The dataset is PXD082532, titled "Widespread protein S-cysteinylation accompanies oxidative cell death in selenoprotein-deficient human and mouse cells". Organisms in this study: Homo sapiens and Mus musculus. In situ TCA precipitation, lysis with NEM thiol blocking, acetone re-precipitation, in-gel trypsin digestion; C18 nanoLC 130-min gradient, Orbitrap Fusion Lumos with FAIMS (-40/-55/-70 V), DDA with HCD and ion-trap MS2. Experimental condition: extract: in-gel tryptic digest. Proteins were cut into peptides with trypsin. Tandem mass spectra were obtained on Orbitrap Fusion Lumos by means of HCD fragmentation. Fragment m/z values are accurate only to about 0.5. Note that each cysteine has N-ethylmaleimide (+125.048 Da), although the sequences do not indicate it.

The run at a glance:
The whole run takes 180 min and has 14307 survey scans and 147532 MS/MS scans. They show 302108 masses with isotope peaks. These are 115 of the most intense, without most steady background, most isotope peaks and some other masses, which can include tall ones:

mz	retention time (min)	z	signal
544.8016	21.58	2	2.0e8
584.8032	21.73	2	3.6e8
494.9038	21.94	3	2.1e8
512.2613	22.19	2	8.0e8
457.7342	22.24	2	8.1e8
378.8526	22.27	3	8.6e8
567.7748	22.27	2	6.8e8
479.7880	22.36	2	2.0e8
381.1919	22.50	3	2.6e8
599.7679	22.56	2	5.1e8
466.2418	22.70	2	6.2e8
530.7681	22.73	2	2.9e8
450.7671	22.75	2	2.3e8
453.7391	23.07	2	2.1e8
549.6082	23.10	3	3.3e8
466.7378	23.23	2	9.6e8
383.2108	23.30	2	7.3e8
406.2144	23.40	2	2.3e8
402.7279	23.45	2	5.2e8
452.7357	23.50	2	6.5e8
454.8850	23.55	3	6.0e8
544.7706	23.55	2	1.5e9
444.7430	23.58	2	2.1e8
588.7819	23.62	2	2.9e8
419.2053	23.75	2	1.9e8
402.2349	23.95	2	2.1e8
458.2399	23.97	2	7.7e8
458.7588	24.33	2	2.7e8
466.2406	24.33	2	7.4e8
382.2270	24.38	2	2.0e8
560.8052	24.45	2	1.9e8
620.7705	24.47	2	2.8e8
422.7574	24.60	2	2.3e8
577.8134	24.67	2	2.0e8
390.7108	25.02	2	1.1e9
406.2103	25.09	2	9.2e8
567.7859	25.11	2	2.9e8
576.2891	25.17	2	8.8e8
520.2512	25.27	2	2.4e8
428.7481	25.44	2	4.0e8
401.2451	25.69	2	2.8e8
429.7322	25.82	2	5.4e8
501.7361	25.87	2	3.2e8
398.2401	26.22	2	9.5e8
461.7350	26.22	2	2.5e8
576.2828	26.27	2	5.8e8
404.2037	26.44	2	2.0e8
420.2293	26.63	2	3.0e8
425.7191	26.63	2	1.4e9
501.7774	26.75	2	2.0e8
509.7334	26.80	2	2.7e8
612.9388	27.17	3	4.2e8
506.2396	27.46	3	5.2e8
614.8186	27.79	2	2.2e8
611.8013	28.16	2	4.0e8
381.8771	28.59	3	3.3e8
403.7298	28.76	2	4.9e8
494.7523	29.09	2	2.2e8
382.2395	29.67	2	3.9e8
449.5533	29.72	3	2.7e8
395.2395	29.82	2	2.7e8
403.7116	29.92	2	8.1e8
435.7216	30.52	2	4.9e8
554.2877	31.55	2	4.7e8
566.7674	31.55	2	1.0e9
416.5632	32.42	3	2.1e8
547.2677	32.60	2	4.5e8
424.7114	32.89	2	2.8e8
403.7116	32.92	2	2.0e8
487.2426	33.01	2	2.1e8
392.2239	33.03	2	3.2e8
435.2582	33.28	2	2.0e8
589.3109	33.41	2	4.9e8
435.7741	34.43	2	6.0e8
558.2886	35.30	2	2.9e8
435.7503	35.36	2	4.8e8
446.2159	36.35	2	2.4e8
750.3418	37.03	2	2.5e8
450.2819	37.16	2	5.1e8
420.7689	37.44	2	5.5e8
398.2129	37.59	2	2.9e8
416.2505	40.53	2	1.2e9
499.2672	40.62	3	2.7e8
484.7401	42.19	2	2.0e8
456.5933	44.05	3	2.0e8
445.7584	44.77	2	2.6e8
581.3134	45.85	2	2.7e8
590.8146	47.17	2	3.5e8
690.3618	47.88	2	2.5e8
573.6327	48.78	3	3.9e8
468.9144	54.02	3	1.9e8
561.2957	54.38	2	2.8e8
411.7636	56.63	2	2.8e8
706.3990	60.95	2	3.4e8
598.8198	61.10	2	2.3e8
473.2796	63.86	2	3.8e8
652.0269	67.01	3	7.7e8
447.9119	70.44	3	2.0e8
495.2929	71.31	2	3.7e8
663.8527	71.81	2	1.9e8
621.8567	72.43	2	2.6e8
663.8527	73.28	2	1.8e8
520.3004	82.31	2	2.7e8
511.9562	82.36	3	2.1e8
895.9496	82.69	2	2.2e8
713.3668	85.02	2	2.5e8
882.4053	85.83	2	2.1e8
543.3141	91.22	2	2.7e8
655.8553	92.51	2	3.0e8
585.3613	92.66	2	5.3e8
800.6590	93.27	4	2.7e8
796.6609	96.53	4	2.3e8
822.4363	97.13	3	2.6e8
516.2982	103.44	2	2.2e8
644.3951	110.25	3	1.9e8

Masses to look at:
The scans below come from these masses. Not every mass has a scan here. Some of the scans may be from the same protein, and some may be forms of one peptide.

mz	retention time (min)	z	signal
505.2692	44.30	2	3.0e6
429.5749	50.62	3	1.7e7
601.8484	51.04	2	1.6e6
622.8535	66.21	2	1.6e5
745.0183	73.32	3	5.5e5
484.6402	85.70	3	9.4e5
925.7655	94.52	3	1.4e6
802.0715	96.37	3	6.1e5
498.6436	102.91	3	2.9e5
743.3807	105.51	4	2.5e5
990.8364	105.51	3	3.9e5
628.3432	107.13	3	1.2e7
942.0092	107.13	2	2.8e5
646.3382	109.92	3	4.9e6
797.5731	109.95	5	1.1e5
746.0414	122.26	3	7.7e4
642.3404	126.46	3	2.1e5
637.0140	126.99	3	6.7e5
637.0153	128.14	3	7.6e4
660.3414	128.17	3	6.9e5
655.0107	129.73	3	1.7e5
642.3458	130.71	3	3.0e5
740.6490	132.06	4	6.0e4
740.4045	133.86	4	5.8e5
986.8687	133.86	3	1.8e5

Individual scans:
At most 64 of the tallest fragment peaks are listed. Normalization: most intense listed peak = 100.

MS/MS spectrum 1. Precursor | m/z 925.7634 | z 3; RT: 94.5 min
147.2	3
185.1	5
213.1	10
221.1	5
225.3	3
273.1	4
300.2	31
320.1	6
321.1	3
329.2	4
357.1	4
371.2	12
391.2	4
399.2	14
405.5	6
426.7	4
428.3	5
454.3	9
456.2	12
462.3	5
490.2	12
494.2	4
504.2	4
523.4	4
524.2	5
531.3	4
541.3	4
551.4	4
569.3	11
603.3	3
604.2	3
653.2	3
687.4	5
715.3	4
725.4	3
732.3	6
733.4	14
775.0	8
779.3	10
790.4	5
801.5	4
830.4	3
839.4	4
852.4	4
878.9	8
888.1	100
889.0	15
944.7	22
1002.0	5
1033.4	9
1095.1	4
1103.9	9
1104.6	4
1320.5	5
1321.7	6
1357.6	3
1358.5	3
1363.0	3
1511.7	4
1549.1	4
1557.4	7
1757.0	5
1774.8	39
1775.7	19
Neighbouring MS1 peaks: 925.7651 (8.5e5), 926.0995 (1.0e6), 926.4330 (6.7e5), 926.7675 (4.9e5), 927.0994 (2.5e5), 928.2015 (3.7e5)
Sequence: SPDVGLYGVIPECGETYHSDLAEAK
Estimated confidence: very strong
Alternative assignments: none found
Protein: Ras GTPase-activating-like protein IQGAP1 (IQGAP1, P46940, Homo sapiens)
What each peak is:
ion	m/z
y_1+	147.2
y_5+	531.3
y_7+	733.4
y_9+	1033.4
y_12+	1320.5
y_13++	775.0
y_14++	839.4
y_15+	1774.8
y_15++	888.1
y_19++	1103.9
b_2+	185.1
b_3+	300.2
b_4+	399.2
b_5+	456.2
b_6+	569.3
b_7+	732.3
y_3-H2O+	329.2
y_8-H2O+	852.4
y_14-H2O++	830.4
y_15-H2O++	878.9
y_19-H2O++	1095.1
a_4+	371.2
a_5+	428.3
a_6+	541.3
y_16++ or b_17-H2O++	944.7
y_15+ isotope	1775.7

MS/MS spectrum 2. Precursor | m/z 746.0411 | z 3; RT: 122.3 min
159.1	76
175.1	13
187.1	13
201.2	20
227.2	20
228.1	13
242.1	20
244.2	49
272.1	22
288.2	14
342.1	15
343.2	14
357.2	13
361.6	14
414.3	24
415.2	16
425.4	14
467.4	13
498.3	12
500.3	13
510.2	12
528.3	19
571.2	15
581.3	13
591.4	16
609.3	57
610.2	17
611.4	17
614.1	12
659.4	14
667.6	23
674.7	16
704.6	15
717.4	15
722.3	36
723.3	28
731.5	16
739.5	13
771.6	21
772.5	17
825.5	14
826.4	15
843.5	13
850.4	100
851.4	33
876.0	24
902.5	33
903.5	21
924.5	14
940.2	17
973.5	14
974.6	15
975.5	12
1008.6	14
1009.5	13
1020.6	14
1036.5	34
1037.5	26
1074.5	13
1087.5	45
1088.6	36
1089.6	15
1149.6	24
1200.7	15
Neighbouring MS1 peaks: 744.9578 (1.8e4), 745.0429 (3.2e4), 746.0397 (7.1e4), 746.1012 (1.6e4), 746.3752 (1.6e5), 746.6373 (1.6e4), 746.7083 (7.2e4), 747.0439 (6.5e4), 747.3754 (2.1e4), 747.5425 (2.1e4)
Sequence: [Acetyl]-HTDNVIQWLNAMDEIGLPK
Estimated confidence: moderate
Alternative assignments: none found
Protein: Ras GTPase-activating-like protein IQGAP1 (IQGAP1, P46940, Homo sapiens), if the peptide is right
What each peak is:
ion	m/z
y_2+	244.2
y_3+	357.2
y_4+	414.3
y_7+	771.6
y_8+	902.5
y_9+	973.5
y_10+	1087.5
y_11+	1200.7
b_4+	510.2
b_5+	609.3
b_6+	722.3
b_7+	850.4
b_8+	1036.5
b_9+	1149.6
y_2-NH3+	227.2
a_5+	581.3
imm(W)	159.1
b_5+ isotope	610.2
b_7+ isotope	851.4
y_8+ isotope	903.5
b_8+ isotope	1037.5
y_10+ isotope	1088.6

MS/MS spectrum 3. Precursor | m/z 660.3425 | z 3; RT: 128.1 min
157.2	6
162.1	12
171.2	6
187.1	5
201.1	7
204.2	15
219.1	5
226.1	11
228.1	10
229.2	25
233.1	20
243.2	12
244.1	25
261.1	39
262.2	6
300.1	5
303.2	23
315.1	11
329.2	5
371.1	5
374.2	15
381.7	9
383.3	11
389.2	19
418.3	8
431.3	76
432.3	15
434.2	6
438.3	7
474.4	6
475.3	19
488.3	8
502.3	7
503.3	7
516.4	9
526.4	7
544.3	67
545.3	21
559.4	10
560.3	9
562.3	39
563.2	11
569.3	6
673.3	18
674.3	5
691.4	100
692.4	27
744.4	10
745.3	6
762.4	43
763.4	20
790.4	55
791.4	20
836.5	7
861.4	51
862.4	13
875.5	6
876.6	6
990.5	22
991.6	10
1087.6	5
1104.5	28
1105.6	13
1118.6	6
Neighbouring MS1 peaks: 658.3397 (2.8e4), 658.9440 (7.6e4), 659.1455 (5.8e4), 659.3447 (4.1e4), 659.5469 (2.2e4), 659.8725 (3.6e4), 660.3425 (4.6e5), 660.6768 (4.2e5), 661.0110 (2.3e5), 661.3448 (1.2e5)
Sequence: [Acetyl]-FALGIFAINEAVESGDVGK
Estimated confidence: moderate
Alternative assignments: none found
Protein: Ras GTPase-activating-like protein IQGAP1 (IQGAP1, P46940, Homo sapiens), if the peptide is right
What each peak is:
ion	m/z
y_2+	204.2
y_3+	303.2
y_4+	418.3
y_5+	475.3
y_6+	562.3
y_8+	790.4
y_9+	861.4
y_10+	990.5
y_11+	1104.5
b_2+	261.1
b_3+	374.2
b_5+	544.3
b_7+	762.4
b_7++	381.7
b_8+	875.5
b_10+	1118.6
y_2-NH3+	187.1
y_11-NH3+	1087.6
b_2-H2O+	243.2
b_5-H2O+	526.4
a_1+	162.1
a_2+	233.1
a_5+	516.4
y_9++ or b_4+	431.3
y_7-H2O+ or b_6-H2O+	673.3
b_6+ or y_7+	691.4
y_6+ isotope	563.2
b_7+ isotope	763.4
y_8+ isotope	791.4
y_9+ isotope	862.4
y_10+ isotope	991.6
y_11+ isotope	1105.6

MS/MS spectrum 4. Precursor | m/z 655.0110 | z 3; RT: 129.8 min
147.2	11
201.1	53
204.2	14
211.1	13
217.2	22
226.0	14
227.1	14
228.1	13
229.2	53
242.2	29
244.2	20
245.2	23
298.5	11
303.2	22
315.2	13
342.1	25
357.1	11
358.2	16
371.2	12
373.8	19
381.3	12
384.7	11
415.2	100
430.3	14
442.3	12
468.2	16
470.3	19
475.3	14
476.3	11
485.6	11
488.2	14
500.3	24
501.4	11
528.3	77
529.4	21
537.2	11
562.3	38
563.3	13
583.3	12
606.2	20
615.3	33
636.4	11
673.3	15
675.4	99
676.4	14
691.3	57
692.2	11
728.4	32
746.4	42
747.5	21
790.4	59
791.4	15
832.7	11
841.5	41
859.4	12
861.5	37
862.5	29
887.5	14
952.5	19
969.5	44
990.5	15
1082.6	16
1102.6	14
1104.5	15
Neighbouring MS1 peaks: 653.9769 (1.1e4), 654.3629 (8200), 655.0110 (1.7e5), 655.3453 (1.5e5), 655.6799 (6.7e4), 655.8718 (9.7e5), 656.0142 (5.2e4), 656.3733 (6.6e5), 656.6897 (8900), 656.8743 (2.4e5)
Sequence: [Delta:H(2)C(2)]-FALGIFAINEAVESGDVGK
Estimated confidence: moderate
Alternative assignments: none found
Protein: Ras GTPase-activating-like protein IQGAP1 (IQGAP1, P46940, Homo sapiens), if the peptide is right
What each peak is:
ion	m/z
y_1+	147.2
y_2+	204.2
y_3+	303.2
y_5+	475.3
y_6+	562.3
y_7+	691.3
y_8+	790.4
y_9+	861.5
y_10+	990.5
y_11+	1104.5
b_2+	245.2
b_3+	358.2
b_4+	415.2
b_5+	528.3
b_6+	675.4
b_7+	746.4
b_8+	859.4
b_10+	1102.6
y_7-H2O+	673.3
b_7-H2O+	728.4
b_8-H2O+	841.5
a_2+	217.2
a_5+	500.3
b_5+ isotope	529.4
y_6+ isotope	563.3
b_6+ isotope	676.4
y_7+ isotope	692.2
b_7+ isotope	747.5
y_8+ isotope	791.4

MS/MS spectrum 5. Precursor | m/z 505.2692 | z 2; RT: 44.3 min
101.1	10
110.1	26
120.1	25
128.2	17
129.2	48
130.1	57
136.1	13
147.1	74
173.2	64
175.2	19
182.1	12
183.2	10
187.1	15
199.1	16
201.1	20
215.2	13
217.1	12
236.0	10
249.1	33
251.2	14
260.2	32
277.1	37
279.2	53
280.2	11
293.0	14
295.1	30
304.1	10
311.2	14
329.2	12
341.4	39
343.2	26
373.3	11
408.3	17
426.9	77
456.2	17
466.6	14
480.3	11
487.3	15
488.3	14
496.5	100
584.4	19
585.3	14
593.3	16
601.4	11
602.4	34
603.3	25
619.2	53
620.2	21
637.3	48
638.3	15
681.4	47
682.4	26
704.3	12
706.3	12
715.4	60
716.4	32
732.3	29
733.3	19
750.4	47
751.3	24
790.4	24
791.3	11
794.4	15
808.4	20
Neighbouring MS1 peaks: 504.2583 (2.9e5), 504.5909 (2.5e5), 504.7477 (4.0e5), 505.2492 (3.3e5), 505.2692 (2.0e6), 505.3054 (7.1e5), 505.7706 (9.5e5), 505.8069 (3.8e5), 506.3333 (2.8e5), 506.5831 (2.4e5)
Sequence: [Acetyl]-DHINDIIK
Estimated confidence: strong
Alternative assignments: none found
Protein: Ras GTPase-activating-like protein IQGAP1 (IQGAP1, P46940, Homo sapiens)
What each peak is:
ion	m/z
y_1+	147.1
y_2+	260.2
y_3+	373.3
y_4+	488.3
y_5+	602.4
y_6+	715.4
y_7++	426.9
b_2+	295.1
b_3+	408.3
b_5+	637.3
b_6+	750.4
y_1-H2O+	129.2
b_2-H2O+	277.1
b_5-H2O+	619.2
b_6-H2O+	732.3
a_1+	130.1
precursor-H2O++	496.5
imm(H)	110.1
b_5-H2O+ isotope	620.2
b_5+ isotope	638.3
y_6+ isotope	716.4
b_6+ isotope	751.3

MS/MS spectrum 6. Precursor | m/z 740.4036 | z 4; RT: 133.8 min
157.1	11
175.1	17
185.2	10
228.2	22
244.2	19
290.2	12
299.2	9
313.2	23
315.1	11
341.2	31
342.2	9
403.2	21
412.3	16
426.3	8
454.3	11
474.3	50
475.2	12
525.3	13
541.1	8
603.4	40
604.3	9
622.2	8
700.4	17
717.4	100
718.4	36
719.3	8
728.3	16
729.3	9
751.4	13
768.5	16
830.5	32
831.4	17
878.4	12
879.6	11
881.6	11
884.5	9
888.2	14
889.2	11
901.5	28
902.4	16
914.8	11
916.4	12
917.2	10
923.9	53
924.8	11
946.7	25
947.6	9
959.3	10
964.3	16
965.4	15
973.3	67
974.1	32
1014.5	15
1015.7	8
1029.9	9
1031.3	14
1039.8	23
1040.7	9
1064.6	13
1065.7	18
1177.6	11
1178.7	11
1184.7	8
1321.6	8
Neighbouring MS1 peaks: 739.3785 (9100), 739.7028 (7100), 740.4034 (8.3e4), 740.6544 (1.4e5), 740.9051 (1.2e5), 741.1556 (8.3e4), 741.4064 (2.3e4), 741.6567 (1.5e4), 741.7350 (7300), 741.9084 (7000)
Sequence: IGGILANELSVDEAALHAAVIAINEAIDR
Estimated confidence: very strong
Alternative assignments: none found
Protein: Ras GTPase-activating-like protein IQGAP1 (IQGAP1, P46940, Homo sapiens)
What each peak is:
ion	m/z
y_1+	175.1
y_2+	290.2
y_3+	403.2
y_4+	474.3
y_5+	603.4
y_6+	717.4
y_7+	830.5
y_8+	901.5
y_9+	1014.5
y_11+	1184.7
y_18++	946.7
y_20++	1039.8
b_3+	228.2
b_4+	341.2
b_5+	454.3
b_6+	525.3
b_8+	768.5
b_9+	881.6
b_18++	888.2
b_19++	923.9
b_20++	973.3
b_21++	1029.9
b_24++	1178.7
y_1-H2O+	157.1
y_8-NH3+	884.5
b_8-NH3+	751.4
b_19-H2O++	914.8
a_4+	313.2
a_5+	426.3
y_4+ isotope	475.2
y_5+ isotope	604.3
y_6+ isotope	718.4
y_7+ isotope	831.4
y_8+ isotope	902.4
y_9+ isotope	1015.7

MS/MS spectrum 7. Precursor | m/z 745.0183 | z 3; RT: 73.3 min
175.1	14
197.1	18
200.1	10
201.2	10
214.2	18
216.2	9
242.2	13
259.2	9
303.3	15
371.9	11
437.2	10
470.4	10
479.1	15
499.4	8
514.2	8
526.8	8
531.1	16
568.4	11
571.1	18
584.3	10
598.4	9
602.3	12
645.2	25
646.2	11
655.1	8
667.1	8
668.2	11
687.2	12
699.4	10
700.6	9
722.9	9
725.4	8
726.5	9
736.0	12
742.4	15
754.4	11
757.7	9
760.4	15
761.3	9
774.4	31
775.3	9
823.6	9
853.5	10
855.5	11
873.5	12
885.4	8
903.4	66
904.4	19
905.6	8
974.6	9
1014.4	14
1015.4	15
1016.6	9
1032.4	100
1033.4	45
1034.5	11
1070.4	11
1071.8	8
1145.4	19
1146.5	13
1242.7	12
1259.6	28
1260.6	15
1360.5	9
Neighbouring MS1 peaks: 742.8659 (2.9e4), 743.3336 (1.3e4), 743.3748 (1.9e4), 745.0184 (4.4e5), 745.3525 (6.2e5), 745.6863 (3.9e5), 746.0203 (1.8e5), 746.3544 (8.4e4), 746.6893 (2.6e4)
Sequence: QLSSSVTGLTNIEEENCQR
Estimated confidence: very strong
Alternative assignments: none found
Protein: Ras GTPase-activating-like protein IQGAP1 (IQGAP1, P46940, Homo sapiens)
What each peak is:
ion	m/z
y_1+	175.1
y_2+	303.3
y_3+	531.1
y_4+	645.2
y_5+	774.4
y_6+	903.4
y_7+	1032.4
y_8+	1145.4
y_9+	1259.6
y_10+	1360.5
b_2+	242.2
b_6+	602.3
b_8+	760.4
b_9+	873.5
b_9++	437.2
b_10+	974.6
y_3-NH3+	514.2
y_6-H2O+	885.4
y_7-H2O+	1014.4
y_7-NH3+	1015.4
b_6-H2O+	584.3
b_8-H2O+	742.4
b_9-H2O+	855.5
a_2+	214.2
y_4+ isotope	646.2
b_8+ isotope	761.3
y_5+ isotope	775.3
y_6+ isotope	904.4
y_7-NH3+ isotope	1016.6
y_7+ isotope	1033.4
y_8+ isotope	1146.5
y_9+ isotope	1260.6

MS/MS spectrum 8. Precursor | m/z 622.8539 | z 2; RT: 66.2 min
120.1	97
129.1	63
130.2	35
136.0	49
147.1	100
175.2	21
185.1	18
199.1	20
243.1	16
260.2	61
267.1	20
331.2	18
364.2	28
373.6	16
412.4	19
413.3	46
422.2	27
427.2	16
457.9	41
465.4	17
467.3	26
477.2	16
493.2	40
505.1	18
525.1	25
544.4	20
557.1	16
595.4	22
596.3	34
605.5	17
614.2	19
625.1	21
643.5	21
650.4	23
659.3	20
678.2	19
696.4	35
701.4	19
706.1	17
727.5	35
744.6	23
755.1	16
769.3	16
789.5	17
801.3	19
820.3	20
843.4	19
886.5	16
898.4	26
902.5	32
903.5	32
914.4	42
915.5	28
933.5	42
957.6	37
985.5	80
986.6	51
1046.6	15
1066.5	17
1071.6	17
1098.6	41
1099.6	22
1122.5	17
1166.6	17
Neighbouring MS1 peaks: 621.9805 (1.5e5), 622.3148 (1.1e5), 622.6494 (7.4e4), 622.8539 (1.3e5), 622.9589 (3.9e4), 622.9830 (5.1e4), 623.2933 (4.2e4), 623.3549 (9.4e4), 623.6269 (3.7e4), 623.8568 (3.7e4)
Sequence: [Acetyl]-RIPADTFAALK
Estimated confidence: strong
Alternative assignments: none found
Protein: Ras GTPase-activating-like protein IQGAP1 (IQGAP1, P46940, Homo sapiens)
What each peak is:
ion	m/z
y_1+	147.1
y_2+	260.2
y_3+	331.2
y_6+	650.4
y_9+	933.5
y_9++	467.3
y_10+	1046.6
b_1+	199.1
b_5+	595.4
b_6+	696.4
b_7+	843.4
b_7++	422.2
b_8+	914.4
b_8++	457.9
b_9+	985.5
b_9++	493.2
b_10+	1098.6
y_1-H2O+	129.1
y_2-NH3+	243.1
a_8+	886.5
imm(F)	120.1
b_9+ isotope	986.6
b_10+ isotope	1099.6

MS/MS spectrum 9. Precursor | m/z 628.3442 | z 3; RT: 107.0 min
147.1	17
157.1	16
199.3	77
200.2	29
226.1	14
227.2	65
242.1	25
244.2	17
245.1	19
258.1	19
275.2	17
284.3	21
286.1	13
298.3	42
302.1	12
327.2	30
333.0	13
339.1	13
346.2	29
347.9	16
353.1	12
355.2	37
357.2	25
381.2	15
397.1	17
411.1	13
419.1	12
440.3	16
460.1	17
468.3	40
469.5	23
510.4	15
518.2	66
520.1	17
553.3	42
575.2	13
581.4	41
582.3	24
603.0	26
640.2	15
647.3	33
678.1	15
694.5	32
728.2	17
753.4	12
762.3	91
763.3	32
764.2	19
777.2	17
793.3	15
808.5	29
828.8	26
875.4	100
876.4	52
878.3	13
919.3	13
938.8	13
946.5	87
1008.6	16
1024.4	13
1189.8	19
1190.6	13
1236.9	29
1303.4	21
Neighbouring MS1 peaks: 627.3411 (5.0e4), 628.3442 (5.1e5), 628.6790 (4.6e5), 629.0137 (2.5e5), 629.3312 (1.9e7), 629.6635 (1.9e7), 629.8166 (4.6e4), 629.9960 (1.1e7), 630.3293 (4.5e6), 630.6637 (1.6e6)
Sequence: ILAIGLINEALDEGDAQK
Estimated confidence: very strong
Alternative assignments: none found
Protein: Ras GTPase-activating-like protein IQGAP1 (IQGAP1, P46940, Homo sapiens)
What each peak is:
ion	m/z
y_1+	147.1
y_2+	275.2
y_3+	346.2
y_5+	518.2
y_6+	647.3
y_7+	762.3
y_8+	875.4
y_9+	946.5
y_15++	793.3
y_16++	828.8
b_2+	227.2
b_3+	298.3
b_5+	468.3
b_6+	581.4
b_7+	694.5
b_7++	347.9
b_8+	808.5
b_10+	1008.6
b_12+	1236.9
y_2-NH3+	258.1
a_2+	199.3
a_5+	440.3
y_7+ isotope	763.3
y_8+ isotope	876.4

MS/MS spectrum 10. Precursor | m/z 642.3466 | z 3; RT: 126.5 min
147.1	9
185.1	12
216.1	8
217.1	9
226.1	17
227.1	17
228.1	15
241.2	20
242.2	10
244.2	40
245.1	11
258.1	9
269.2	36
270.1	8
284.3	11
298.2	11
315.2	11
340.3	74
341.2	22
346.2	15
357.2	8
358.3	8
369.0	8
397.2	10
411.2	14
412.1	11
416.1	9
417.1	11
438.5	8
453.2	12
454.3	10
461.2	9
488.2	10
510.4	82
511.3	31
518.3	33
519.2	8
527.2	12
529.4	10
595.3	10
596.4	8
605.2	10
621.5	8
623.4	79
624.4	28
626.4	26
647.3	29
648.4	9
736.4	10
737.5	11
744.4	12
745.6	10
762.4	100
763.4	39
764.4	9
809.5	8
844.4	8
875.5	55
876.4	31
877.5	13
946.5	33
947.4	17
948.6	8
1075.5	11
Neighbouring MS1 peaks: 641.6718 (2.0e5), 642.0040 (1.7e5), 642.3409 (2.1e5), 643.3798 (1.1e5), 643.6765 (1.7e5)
Relative to scan 9, the neutral mass is about 42.01 Da heavier. Shared peaks include scan 9's y_1+, y_3+, y_5+, y_6+, y_7+, y_8+ and y_9+. Moved by the same mass: scan 9's b_2+ to 269.2, b_3+ to 340.3, b_5+ to 510.4, b_6+ to 623.4.
Sequence: [Acetyl]-ILAIGLINEALDEGDAQK
Estimated confidence: strong
Alternative assignments: none found
Protein: Ras GTPase-activating-like protein IQGAP1 (IQGAP1, P46940, Homo sapiens)
What each peak is:
ion	m/z
y_1+	147.1
y_3+	346.2
y_4+	461.2
y_5+	518.3
y_6+	647.3
y_7+	762.4
y_8+	875.5
y_9+	946.5
y_10+	1075.5
y_11++	595.3
b_2+	269.2
b_3+	340.3
b_4+	453.2
b_5+	510.4
b_6+	623.4
y_2-NH3+	258.1
a_2+	241.2
b_5+ isotope	511.3
y_5+ isotope	519.2
b_6+ isotope	624.4
y_6+ isotope	648.4
y_7+ isotope	763.4
y_8+ isotope	876.4
y_9+ isotope	947.4

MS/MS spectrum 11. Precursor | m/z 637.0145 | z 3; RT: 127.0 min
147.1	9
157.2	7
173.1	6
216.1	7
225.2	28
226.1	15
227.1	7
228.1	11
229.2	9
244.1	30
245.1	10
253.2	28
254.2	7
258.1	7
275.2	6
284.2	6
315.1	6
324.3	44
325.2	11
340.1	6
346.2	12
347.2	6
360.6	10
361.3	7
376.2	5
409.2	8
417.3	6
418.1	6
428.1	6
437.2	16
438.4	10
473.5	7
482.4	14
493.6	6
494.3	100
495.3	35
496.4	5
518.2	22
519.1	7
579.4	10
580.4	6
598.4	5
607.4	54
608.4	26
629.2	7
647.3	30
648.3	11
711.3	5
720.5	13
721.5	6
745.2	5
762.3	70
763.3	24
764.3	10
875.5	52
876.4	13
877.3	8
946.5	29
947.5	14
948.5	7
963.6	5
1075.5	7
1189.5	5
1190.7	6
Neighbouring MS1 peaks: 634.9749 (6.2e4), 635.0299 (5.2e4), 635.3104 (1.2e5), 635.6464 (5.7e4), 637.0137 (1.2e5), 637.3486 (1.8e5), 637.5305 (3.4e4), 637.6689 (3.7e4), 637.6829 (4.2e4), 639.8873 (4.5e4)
Relative to scan 9, this peptide measures about 26.01 Da heavier. Recurring here: that scan's y_1+, y_2+, y_3+, y_5+, y_6+, y_7+, y_8+ and y_9+. Shifted by that mass: that scan's b_2+ to 253.2, b_3+ to 324.3, b_5+ to 494.3, b_6+ to 607.4, b_7+ to 720.5.
Sequence: [Delta:H(2)C(2)]-ILAIGLINEALDEGDAQK
Estimated confidence: strong
Alternative assignments: none found
Protein: Ras GTPase-activating-like protein IQGAP1 (IQGAP1, P46940, Homo sapiens)
What each peak is:
ion	m/z
y_1+	147.1
y_2+	275.2
y_3+	346.2
y_5+	518.2
y_6+	647.3
y_7+	762.3
y_8+	875.5
y_9+	946.5
y_10+	1075.5
y_11+	1189.5
b_2+	253.2
b_3+	324.3
b_4+	437.2
b_5+	494.3
b_6+	607.4
b_7+	720.5
b_9+	963.6
b_9++	482.4
y_2-NH3+	258.1
y_6-H2O+	629.2
y_7-NH3+	745.2
a_2+	225.2
a_6+	579.4
b_5+ isotope	495.3
y_5+ isotope	519.1
b_6+ isotope	608.4
y_6+ isotope	648.3
b_7+ isotope	721.5
y_7+ isotope	763.3
y_8+ isotope	876.4
y_9+ isotope	947.5

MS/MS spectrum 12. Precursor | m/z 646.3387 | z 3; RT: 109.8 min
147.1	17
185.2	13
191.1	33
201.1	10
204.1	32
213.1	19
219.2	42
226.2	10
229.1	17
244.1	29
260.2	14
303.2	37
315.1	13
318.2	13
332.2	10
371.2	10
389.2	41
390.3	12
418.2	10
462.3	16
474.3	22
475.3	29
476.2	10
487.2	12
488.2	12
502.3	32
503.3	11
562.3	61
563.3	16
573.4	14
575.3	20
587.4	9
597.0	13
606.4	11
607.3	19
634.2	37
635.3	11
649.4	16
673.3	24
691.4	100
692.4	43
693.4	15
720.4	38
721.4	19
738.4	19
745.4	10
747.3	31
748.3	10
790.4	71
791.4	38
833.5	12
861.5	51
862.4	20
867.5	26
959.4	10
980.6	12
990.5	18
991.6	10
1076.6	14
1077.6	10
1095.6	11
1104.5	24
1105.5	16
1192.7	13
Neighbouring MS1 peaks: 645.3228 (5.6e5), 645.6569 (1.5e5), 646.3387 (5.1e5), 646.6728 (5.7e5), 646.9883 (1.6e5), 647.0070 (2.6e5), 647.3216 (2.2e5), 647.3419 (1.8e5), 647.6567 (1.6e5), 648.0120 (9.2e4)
Sequence: FALGIFAINEAVESGDVGK
Estimated confidence: very strong
Alternative assignments: none found
Protein: Ras GTPase-activating-like protein IQGAP1 (IQGAP1, P46940, Homo sapiens)
What each peak is:
ion	m/z
y_1+	147.1
y_2+	204.1
y_3+	303.2
y_4+	418.2
y_5+	475.3
y_6+	562.3
y_7+	691.4
y_8+	790.4
y_9+	861.5
y_10+	990.5
y_11+	1104.5
b_2+	219.2
b_3+	332.2
b_4+	389.2
b_5+	502.3
b_6+	649.4
b_7+	720.4
b_8+	833.5
b_10+	1076.6
b_17++	867.5
y_7-H2O+	673.3
b_2-H2O+	201.1
b_4-H2O+	371.2
a_2+	191.1
b_9++ or a_5+	474.3
b_4+ isotope	390.3
y_5+ isotope	476.2
b_5+ isotope	503.3
y_6+ isotope	563.3
y_7+ isotope	692.4
b_7+ isotope	721.4
y_8+ isotope	791.4
y_9+ isotope	862.4
y_10+ isotope	991.6
b_10+ isotope	1077.6
y_11+ isotope	1105.5

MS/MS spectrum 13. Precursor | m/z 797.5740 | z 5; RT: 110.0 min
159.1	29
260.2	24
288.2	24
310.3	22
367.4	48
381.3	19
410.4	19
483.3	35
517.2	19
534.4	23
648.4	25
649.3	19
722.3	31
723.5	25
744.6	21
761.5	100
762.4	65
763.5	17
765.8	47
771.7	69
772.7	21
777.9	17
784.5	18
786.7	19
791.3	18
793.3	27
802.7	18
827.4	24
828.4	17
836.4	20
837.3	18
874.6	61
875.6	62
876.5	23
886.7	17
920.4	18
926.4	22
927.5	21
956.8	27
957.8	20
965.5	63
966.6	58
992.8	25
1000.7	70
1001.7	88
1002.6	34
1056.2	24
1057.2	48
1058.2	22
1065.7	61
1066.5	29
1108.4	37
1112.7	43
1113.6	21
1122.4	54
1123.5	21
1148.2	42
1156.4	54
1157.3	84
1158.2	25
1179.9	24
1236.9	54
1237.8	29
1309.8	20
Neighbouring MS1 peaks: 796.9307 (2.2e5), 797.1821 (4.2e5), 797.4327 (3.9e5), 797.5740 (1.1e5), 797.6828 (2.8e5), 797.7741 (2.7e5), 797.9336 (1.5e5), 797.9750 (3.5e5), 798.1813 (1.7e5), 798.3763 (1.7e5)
Sequence: AQAHAENNEFITWNDIQACVDHVNLVVQEEHER
Estimated confidence: strong
Alternative assignments: none found
Protein: Ras GTPase-activating-like protein IQGAP1 (IQGAP1, P46940, Homo sapiens)
What each peak is:
ion	m/z
y_6+	827.4
y_7+	926.4
y_13++	802.7
y_16++	1001.7
y_17++	1065.7
y_18++	1122.4
y_19++	1179.9
y_20++	1236.9
b_7+	722.3
b_8+	836.4
b_9+	965.5
b_9++	483.3
b_10+	1112.7
imm(W)	159.1
b_10+ isotope	1113.6

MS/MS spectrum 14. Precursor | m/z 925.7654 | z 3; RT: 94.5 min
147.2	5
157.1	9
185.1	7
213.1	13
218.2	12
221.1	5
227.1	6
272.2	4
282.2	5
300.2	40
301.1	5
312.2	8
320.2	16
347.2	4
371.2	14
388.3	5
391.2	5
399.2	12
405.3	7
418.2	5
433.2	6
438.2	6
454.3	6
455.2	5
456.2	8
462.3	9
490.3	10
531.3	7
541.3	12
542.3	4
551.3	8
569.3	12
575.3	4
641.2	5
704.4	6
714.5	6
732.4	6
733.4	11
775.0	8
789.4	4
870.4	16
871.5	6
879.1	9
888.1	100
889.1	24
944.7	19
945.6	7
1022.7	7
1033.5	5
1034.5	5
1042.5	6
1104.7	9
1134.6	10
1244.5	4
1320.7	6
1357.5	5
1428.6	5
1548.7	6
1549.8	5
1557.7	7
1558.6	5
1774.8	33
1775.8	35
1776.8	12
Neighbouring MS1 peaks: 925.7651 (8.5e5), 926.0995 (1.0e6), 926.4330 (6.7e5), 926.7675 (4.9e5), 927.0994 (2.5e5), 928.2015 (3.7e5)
The same precursor as scan 1 and at about the same time. Recurring here: scan 1's y_1+, y_5+, y_7+, y_9+, y_12+, y_13++, y_15+ and y_15++.
Sequence: SPDVGLYGVIPECGETYHSDLAEAK
Estimated confidence: very strong
Alternative assignments: none found
Protein: Ras GTPase-activating-like protein IQGAP1 (IQGAP1, P46940, Homo sapiens)
What each peak is:
ion	m/z
y_1+	147.2
y_2+	218.2
y_3+	347.2
y_4+	418.2
y_5+	531.3
y_7+	733.4
y_8+	870.4
y_9+	1033.5
y_10+	1134.6
y_12+	1320.7
y_13+	1548.7
y_13++	775.0
y_15+	1774.8
y_15++	888.1
y_18++	1022.7
b_2+	185.1
b_3+	300.2
b_4+	399.2
b_5+	456.2
b_6+	569.3
b_7+	732.4
b_8+	789.4
y_15-H2O++	879.1
b_3-H2O+	282.2
b_5-H2O+	438.2
b_6-H2O+	551.3
a_2+	157.1
a_3+	272.2
a_4+	371.2
a_6+	541.3
a_7+	704.4
y_16++ or b_17-H2O++	944.7
y_8+ isotope	871.5
y_13+ isotope	1549.8
y_15+ isotope	1775.8

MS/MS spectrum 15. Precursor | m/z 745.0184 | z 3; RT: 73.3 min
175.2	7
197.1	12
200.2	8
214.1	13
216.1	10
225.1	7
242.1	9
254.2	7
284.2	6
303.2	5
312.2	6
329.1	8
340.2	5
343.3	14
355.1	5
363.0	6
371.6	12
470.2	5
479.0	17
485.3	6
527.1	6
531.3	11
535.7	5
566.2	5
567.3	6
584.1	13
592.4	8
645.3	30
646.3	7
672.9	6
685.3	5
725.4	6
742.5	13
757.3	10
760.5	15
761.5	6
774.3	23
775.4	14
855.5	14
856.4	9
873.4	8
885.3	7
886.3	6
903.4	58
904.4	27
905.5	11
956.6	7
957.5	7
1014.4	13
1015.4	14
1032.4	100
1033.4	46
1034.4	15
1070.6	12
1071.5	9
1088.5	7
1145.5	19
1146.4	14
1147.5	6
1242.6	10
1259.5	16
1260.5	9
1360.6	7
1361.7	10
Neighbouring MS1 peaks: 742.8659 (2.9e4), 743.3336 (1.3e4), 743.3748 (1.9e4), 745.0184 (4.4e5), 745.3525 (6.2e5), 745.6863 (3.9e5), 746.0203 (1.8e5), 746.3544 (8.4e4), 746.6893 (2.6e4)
The same precursor as scan 7 and at about the same time. Recurring here: scan 7's y_3+, y_4+, y_5+, y_6+, y_7+, y_8+, y_9+ and y_10+.
Sequence: QLSSSVTGLTNIEEENCQR
Estimated confidence: very strong
Alternative assignments: none found
Protein: Ras GTPase-activating-like protein IQGAP1 (IQGAP1, P46940, Homo sapiens)
What each peak is:
ion	m/z
y_1+	175.2
y_2+	303.2
y_3+	531.3
y_4+	645.3
y_5+	774.3
y_6+	903.4
y_7+	1032.4
y_8+	1145.5
y_9+	1259.5
y_10+	1360.6
b_2+	242.1
b_3+	329.1
b_8+	760.5
b_9+	873.4
b_11+	1088.5
y_6-H2O+	885.3
y_7-H2O+	1014.4
y_7-NH3+	1015.4
y_9-NH3+	1242.6
b_2-NH3+	225.1
b_3-NH3+	312.2
b_5-H2O+	485.3
b_7-H2O+	685.3
b_8-H2O+	742.5
b_9-H2O+	855.5
b_10-H2O+	956.6
b_10-H2O++	479.0
b_11-H2O+	1070.6
b_12-H2O++	592.4
a_2+	214.1
y_5-NH3+ or y_12-NH3++	757.3
y_4+ isotope	646.3
b_8+ isotope	761.5
y_5+ isotope	775.4
b_9-H2O+ isotope	856.4
y_6+ isotope	904.4
y_7+ isotope	1033.4
b_11-H2O+ isotope	1071.5
y_8+ isotope	1146.4
y_9+ isotope	1260.5

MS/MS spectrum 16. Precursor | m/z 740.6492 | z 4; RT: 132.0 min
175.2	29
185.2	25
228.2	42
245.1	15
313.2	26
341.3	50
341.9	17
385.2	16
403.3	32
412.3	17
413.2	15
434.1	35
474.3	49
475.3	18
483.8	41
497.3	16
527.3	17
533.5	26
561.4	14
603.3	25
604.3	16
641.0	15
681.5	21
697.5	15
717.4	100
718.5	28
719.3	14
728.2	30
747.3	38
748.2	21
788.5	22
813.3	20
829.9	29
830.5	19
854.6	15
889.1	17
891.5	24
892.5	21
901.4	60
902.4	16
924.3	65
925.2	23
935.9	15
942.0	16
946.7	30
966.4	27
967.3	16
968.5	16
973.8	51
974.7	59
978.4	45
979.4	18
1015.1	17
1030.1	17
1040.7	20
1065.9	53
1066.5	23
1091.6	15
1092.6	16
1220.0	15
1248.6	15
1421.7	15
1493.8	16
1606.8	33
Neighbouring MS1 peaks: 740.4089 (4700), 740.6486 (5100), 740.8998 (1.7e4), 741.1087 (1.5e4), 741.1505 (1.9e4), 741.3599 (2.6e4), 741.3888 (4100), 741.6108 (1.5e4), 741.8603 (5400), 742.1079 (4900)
Relative to scan 6, this peptide measures about 0.98 Da heavier. Recurring here: that scan's y_1+, y_3+, y_4+, y_5+, y_6+, y_7+, y_8+ and y_18++.
Sequence: IGGILAN[Deamidated]ELSVDEAALHAAVIAINEAIDR
Estimated confidence: moderate
Alternative assignments: none found
Protein: Ras GTPase-activating-like protein IQGAP1 (IQGAP1, P46940, Homo sapiens), if the peptide is right
What each peak is:
ion	m/z
y_1+	175.2
y_3+	403.3
y_4+	474.3
y_5+	603.3
y_6+	717.4
y_7+	830.5
y_8+	901.4
y_18++	946.7
b_3+	228.2
b_4+	341.3
b_15++	728.2
b_19++	924.3
b_20++	973.8
b_21++	1030.1
b_22++	1065.9
a_4+	313.2
y_3-H2O+ or b_8++	385.2
y_4+ isotope	475.3
y_6+ isotope	718.5
y_8+ isotope	902.4

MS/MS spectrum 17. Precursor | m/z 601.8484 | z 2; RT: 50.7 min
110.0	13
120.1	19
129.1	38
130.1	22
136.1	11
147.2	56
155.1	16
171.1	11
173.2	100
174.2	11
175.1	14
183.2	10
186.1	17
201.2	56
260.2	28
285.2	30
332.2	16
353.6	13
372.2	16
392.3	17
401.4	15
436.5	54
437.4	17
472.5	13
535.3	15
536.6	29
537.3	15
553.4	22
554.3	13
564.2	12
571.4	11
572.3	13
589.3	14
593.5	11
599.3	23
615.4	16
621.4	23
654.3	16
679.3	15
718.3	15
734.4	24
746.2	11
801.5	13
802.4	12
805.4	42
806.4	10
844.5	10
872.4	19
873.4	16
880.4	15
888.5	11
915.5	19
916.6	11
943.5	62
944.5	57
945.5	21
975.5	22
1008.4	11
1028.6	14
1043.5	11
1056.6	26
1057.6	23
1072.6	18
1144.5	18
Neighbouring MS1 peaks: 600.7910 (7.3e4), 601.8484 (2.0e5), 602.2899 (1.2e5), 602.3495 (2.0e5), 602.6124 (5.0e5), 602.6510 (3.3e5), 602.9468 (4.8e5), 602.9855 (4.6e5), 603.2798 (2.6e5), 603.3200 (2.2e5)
Compared with scan 8, this peptide measures about 42.01 Da lighter. Recurring here: scan 8's y_1+ and y_2+. Moved by the same mass: that scan's b_5+ to 553.4, b_6+ to 654.3, b_7+ to 801.5, b_8+ to 872.4, b_9+ to 943.5.
Sequence: RIPADTFAALK
Estimated confidence: very strong
Alternative assignments: none found
Protein: Ras GTPase-activating-like protein IQGAP1 (IQGAP1, P46940, Homo sapiens)
What each peak is:
ion	m/z
y_1+	147.2
y_2+	260.2
b_5+	553.4
b_6+	654.3
b_7+	801.5
b_8+	872.4
b_9+	943.5
b_10+	1056.6
b_5-H2O+	535.3
a_8+	844.5
a_1+ or y_1-H2O+	129.1
y_9-H2O+ or a_9+	915.5
y_10-H2O+ or a_10+	1028.6
imm(F)	120.1

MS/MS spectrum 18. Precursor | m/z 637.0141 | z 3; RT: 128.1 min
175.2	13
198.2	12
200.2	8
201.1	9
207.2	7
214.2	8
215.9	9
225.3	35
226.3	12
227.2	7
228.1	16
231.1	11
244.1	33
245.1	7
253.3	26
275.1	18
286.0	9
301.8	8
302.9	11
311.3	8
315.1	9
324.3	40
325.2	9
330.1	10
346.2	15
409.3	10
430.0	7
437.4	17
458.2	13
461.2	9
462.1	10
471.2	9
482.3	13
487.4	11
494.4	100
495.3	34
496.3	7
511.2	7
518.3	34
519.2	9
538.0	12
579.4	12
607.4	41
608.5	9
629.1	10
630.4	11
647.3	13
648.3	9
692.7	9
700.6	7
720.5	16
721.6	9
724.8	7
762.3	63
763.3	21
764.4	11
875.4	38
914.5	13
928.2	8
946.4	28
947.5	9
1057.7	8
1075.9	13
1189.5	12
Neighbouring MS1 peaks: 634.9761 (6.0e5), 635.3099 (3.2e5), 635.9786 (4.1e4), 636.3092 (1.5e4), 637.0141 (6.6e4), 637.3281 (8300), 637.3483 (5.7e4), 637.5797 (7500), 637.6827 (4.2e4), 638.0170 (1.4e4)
The same precursor as scan 11. The peaks in common include that scan's y_2+, y_3+, y_5+, y_6+, y_7+, y_8+, y_9+ and y_11+.
Sequence: [Delta:H(2)C(2)]-ILAIGLINEALDEGDAQK
Estimated confidence: strong
Alternative assignments: none found
Protein: Ras GTPase-activating-like protein IQGAP1 (IQGAP1, P46940, Homo sapiens)
What each peak is:
ion	m/z
y_2+	275.1
y_3+	346.2
y_4+	461.2
y_4++	231.1
y_5+	518.3
y_6+	647.3
y_7+	762.3
y_8+	875.4
y_9+	946.4
y_11+	1189.5
b_2+	253.3
b_3+	324.3
b_4+	437.4
b_5+	494.4
b_6+	607.4
b_7+	720.5
b_9++	482.3
b_14++	724.8
a_2+	225.3
a_4+	409.3
a_6+	579.4
b_5+ isotope	495.3
y_5+ isotope	519.2
b_6+ isotope	608.5
b_7+ isotope	721.6
y_7+ isotope	763.3
y_9+ isotope	947.5

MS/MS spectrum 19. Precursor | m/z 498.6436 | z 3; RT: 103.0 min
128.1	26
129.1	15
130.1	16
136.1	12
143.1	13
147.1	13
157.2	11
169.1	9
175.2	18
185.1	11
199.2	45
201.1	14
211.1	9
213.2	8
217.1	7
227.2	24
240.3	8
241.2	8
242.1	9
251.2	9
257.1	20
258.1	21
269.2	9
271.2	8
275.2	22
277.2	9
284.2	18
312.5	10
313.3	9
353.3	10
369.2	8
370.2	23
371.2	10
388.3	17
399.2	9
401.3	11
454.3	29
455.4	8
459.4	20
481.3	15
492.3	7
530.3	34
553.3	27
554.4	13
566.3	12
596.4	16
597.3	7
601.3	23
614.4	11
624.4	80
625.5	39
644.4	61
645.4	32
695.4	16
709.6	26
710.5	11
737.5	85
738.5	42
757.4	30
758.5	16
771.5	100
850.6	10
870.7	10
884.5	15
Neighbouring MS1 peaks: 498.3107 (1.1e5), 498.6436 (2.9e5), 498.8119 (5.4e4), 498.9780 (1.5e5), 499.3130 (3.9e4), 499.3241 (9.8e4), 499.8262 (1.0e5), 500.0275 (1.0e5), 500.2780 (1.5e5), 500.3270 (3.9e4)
Sequence: [Acetyl]-RLAAVALINAAIQK
Estimated confidence: moderate
Alternative assignments: none found
Protein: Ras GTPase-activating-like protein IQGAP1 (IQGAP1, P46940, Homo sapiens), if the peptide is right
What each peak is:
ion	m/z
y_1+	147.1
y_2+	275.2
y_3+	388.3
y_4+	459.4
y_5+	530.3
y_6+	644.4
y_7+	757.4
y_8+	870.7
b_1+	199.2
b_4+	454.3
b_5+	553.3
b_5++	277.2
b_6+	624.4
b_7+	737.5
b_7++	369.2
b_8+	850.6
y_1-NH3+	130.1
y_2-H2O+	257.1
y_3-H2O+	370.2
a_2+	284.2
a_6+	596.4
b_4+ isotope	455.4
b_5+ isotope	554.4
b_6+ isotope	625.5
y_6+ isotope	645.4
b_7+ isotope	738.5
y_7+ isotope	758.5

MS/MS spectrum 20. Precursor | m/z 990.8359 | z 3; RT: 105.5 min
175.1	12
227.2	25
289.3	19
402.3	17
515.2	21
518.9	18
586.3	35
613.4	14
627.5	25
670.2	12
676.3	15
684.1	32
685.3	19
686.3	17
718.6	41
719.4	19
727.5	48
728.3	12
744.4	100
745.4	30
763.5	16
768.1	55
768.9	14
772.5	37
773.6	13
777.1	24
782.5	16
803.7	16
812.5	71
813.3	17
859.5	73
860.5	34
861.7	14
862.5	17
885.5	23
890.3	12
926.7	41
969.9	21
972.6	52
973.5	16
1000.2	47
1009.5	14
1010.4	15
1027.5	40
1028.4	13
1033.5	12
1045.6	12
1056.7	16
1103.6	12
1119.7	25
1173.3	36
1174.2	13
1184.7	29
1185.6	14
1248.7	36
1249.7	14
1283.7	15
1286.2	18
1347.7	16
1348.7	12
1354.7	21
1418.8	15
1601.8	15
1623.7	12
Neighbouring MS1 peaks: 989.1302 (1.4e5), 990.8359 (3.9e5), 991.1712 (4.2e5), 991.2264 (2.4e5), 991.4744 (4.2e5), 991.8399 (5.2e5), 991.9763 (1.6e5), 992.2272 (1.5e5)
Sequence: [Gln->pyro-Glu]-QSPEHNLTHPELSVAVEM[Oxidation]LSSVALINR
Estimated confidence: very strong
Alternative assignments: none found
Protein: Ras GTPase-activating-like protein IQGAP1 (IQGAP1, P46940, Homo sapiens)
What each peak is:
ion	m/z
y_1+	175.1
y_2+	289.3
y_3+	402.3
y_4+	515.2
y_5+	586.3
y_7+	772.5
y_8+	859.5
y_9+	972.6
y_10+	1119.7
y_11+	1248.7
y_12+	1347.7
y_13+	1418.8
b_6+	676.3
b_8+	890.3
b_9+	1027.5
b_11++	627.5
b_12++	684.1
b_13++	727.5
b_14++	777.1
b_15+	1623.7
b_15++	812.5
b_17++	926.7
b_18++	1000.2
b_19++	1056.7
b_9-H2O+	1009.5
b_9-NH3+	1010.4
b_13-H2O++	718.6
b_14-H2O++	768.1
y_7+ isotope	773.6
y_8+ isotope	860.5
y_9+ isotope	973.5
b_9+ isotope	1028.4
y_11+ isotope	1249.7
y_12+ isotope	1348.7

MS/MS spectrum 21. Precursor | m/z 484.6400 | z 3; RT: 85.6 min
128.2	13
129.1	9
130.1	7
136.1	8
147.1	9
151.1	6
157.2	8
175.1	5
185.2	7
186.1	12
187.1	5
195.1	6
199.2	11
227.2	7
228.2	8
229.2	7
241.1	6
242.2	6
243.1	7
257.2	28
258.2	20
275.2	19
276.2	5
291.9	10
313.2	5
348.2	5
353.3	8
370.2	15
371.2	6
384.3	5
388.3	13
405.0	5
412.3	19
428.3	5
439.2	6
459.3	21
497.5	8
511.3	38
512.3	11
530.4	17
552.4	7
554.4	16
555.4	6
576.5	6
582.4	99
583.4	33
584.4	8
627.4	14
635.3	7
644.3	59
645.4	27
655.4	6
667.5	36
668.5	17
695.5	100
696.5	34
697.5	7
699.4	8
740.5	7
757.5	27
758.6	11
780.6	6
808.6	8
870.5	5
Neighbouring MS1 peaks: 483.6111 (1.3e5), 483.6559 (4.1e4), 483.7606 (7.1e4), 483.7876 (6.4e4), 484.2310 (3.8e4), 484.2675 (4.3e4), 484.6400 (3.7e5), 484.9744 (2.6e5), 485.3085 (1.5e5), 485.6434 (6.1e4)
Sequence: RLAAVALINAAIQK
Estimated confidence: very strong
Alternative assignments: none found
Protein: Ras GTPase-activating-like protein IQGAP1 (IQGAP1, P46940, Homo sapiens)
What each peak is:
ion	m/z
y_1+	147.1
y_2+	275.2
y_3+	388.3
y_4+	459.3
y_5+	530.4
y_6+	644.3
y_7+	757.5
y_8+	870.5
b_4+	412.3
b_5+	511.3
b_6+	582.4
b_6++	291.9
b_7+	695.5
b_7++	348.2
b_8+	808.6
b_8++	405.0
b_10++	497.5
y_2-H2O+	257.2
y_6-NH3+	627.4
y_7-NH3+	740.5
a_2+	242.2
a_3+	313.2
a_4+	384.3
a_6+	554.4
y_3-H2O+ or y_7-H2O++	370.2
b_6+ isotope	583.4
y_6+ isotope	645.4
b_7+ isotope	696.5
y_7+ isotope	758.6

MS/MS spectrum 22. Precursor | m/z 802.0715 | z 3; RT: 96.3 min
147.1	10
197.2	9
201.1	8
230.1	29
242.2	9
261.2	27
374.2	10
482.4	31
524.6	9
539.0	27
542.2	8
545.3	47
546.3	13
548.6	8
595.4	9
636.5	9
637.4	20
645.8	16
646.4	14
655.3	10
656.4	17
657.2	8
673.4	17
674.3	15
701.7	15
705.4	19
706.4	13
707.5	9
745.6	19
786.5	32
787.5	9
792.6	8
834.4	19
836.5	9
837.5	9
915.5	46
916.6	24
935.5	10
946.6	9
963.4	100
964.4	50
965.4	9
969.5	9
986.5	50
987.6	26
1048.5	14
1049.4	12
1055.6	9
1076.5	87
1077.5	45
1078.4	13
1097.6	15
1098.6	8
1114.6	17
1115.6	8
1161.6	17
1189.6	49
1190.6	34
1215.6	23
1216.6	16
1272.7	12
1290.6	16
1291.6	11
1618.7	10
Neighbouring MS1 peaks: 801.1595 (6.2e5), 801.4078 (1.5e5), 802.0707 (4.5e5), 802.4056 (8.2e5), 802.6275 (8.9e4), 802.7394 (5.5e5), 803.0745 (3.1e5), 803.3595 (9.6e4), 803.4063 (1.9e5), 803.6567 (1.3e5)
Sequence: no confident match

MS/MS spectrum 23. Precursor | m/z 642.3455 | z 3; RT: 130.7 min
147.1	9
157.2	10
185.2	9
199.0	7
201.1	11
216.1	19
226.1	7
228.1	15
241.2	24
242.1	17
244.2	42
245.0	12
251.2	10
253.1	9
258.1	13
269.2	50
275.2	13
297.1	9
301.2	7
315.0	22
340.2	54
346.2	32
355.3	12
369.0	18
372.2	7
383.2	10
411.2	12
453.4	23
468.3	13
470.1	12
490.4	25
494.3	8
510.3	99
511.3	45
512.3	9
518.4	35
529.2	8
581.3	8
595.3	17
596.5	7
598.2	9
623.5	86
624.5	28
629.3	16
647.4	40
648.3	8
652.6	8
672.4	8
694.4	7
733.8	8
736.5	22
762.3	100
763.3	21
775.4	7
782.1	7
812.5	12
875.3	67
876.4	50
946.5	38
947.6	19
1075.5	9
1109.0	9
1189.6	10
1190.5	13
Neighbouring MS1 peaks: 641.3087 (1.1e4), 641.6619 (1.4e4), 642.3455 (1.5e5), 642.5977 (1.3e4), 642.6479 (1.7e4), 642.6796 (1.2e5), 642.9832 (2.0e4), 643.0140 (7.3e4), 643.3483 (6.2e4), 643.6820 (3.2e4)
Same precursor as scan 10, but 4 min later. Recurring here: scan 10's y_3+, y_5+, y_6+, y_7+, y_8+, y_9+, y_10+ and y_11++.
Sequence: [Acetyl]-ILAIGLINEALDEGDAQK
Estimated confidence: strong
Alternative assignments: none found
Protein: Ras GTPase-activating-like protein IQGAP1 (IQGAP1, P46940, Homo sapiens)
What each peak is:
ion	m/z
y_1+	147.1
y_2+	275.2
y_3+	346.2
y_5+	518.4
y_6+	647.4
y_7+	762.3
y_8+	875.3
y_9+	946.5
y_10+	1075.5
y_11+	1189.6
y_11++	595.3
b_2+	269.2
b_3+	340.2
b_4+	453.4
b_5+	510.3
b_6+	623.5
b_7+	736.5
b_9++	490.4
y_2-NH3+	258.1
y_6-H2O+	629.3
b_2-H2O+	251.2
a_2+	241.2
b_5+ isotope	511.3
b_6+ isotope	624.5
y_6+ isotope	648.3
y_7+ isotope	763.3
y_9+ isotope	947.6

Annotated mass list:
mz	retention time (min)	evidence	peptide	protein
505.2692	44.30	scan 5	[Acetyl]-DHINDIIK	IQGAP1
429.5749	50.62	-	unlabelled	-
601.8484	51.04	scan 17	RIPADTFAALK	IQGAP1
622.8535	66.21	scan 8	[Acetyl]-RIPADTFAALK	IQGAP1
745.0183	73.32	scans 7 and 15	QLSSSVTGLTNIEEENCQR	IQGAP1
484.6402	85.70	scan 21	RLAAVALINAAIQK	IQGAP1
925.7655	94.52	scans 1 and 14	SPDVGLYGVIPECGETYHSDLAEAK	IQGAP1
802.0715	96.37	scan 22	unlabelled	-
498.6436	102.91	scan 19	[Acetyl]-RLAAVALINAAIQK (uncertain)	IQGAP1, if the peptide is right
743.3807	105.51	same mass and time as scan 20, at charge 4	[Gln->pyro-Glu]-QSPEHNLTHPELSVAVEM[Oxidation]LSSVALINR	IQGAP1
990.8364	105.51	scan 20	[Gln->pyro-Glu]-QSPEHNLTHPELSVAVEM[Oxidation]LSSVALINR	IQGAP1
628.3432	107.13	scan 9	ILAIGLINEALDEGDAQK	IQGAP1
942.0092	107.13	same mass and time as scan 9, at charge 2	ILAIGLINEALDEGDAQK	IQGAP1
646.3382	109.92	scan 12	FALGIFAINEAVESGDVGK	IQGAP1
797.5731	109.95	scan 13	AQAHAENNEFITWNDIQACVDHVNLVVQEEHER	IQGAP1
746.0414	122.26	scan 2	[Acetyl]-HTDNVIQWLNAMDEIGLPK (uncertain)	IQGAP1, if the peptide is right
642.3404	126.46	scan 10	[Acetyl]-ILAIGLINEALDEGDAQK	IQGAP1
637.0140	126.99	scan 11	[Delta:H(2)C(2)]-ILAIGLINEALDEGDAQK	IQGAP1
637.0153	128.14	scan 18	[Delta:H(2)C(2)]-ILAIGLINEALDEGDAQK	IQGAP1
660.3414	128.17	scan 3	[Acetyl]-FALGIFAINEAVESGDVGK (uncertain)	IQGAP1, if the peptide is right
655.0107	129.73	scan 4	[Delta:H(2)C(2)]-FALGIFAINEAVESGDVGK (uncertain)	IQGAP1, if the peptide is right
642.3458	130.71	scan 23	[Acetyl]-ILAIGLINEALDEGDAQK	IQGAP1
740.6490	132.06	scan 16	IGGILAN[Deamidated]ELSVDEAALHAAVIAINEAIDR (uncertain)	IQGAP1, if the peptide is right
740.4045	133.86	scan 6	IGGILANELSVDEAALHAAVIAINEAIDR	IQGAP1
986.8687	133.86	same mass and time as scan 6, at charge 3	IGGILANELSVDEAALHAAVIAINEAIDR	IQGAP1

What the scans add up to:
- Scans 1, 5, 6, 7, 8, 9, 10, 11, 12, 13, 14, 15, 17, 18, 20, 21 and 23: 10 peptides of Ras GTPase-activating-like protein IQGAP1 (IQGAP1, P46940, Homo sapiens). These scans cover residues 202-241, 388-401, 439-465, 478-496, 506-556, 623-641, 648-672 and 834-841 of its 1657 residues. Scans 2, 3, 4, 16 and 19 may belong here too.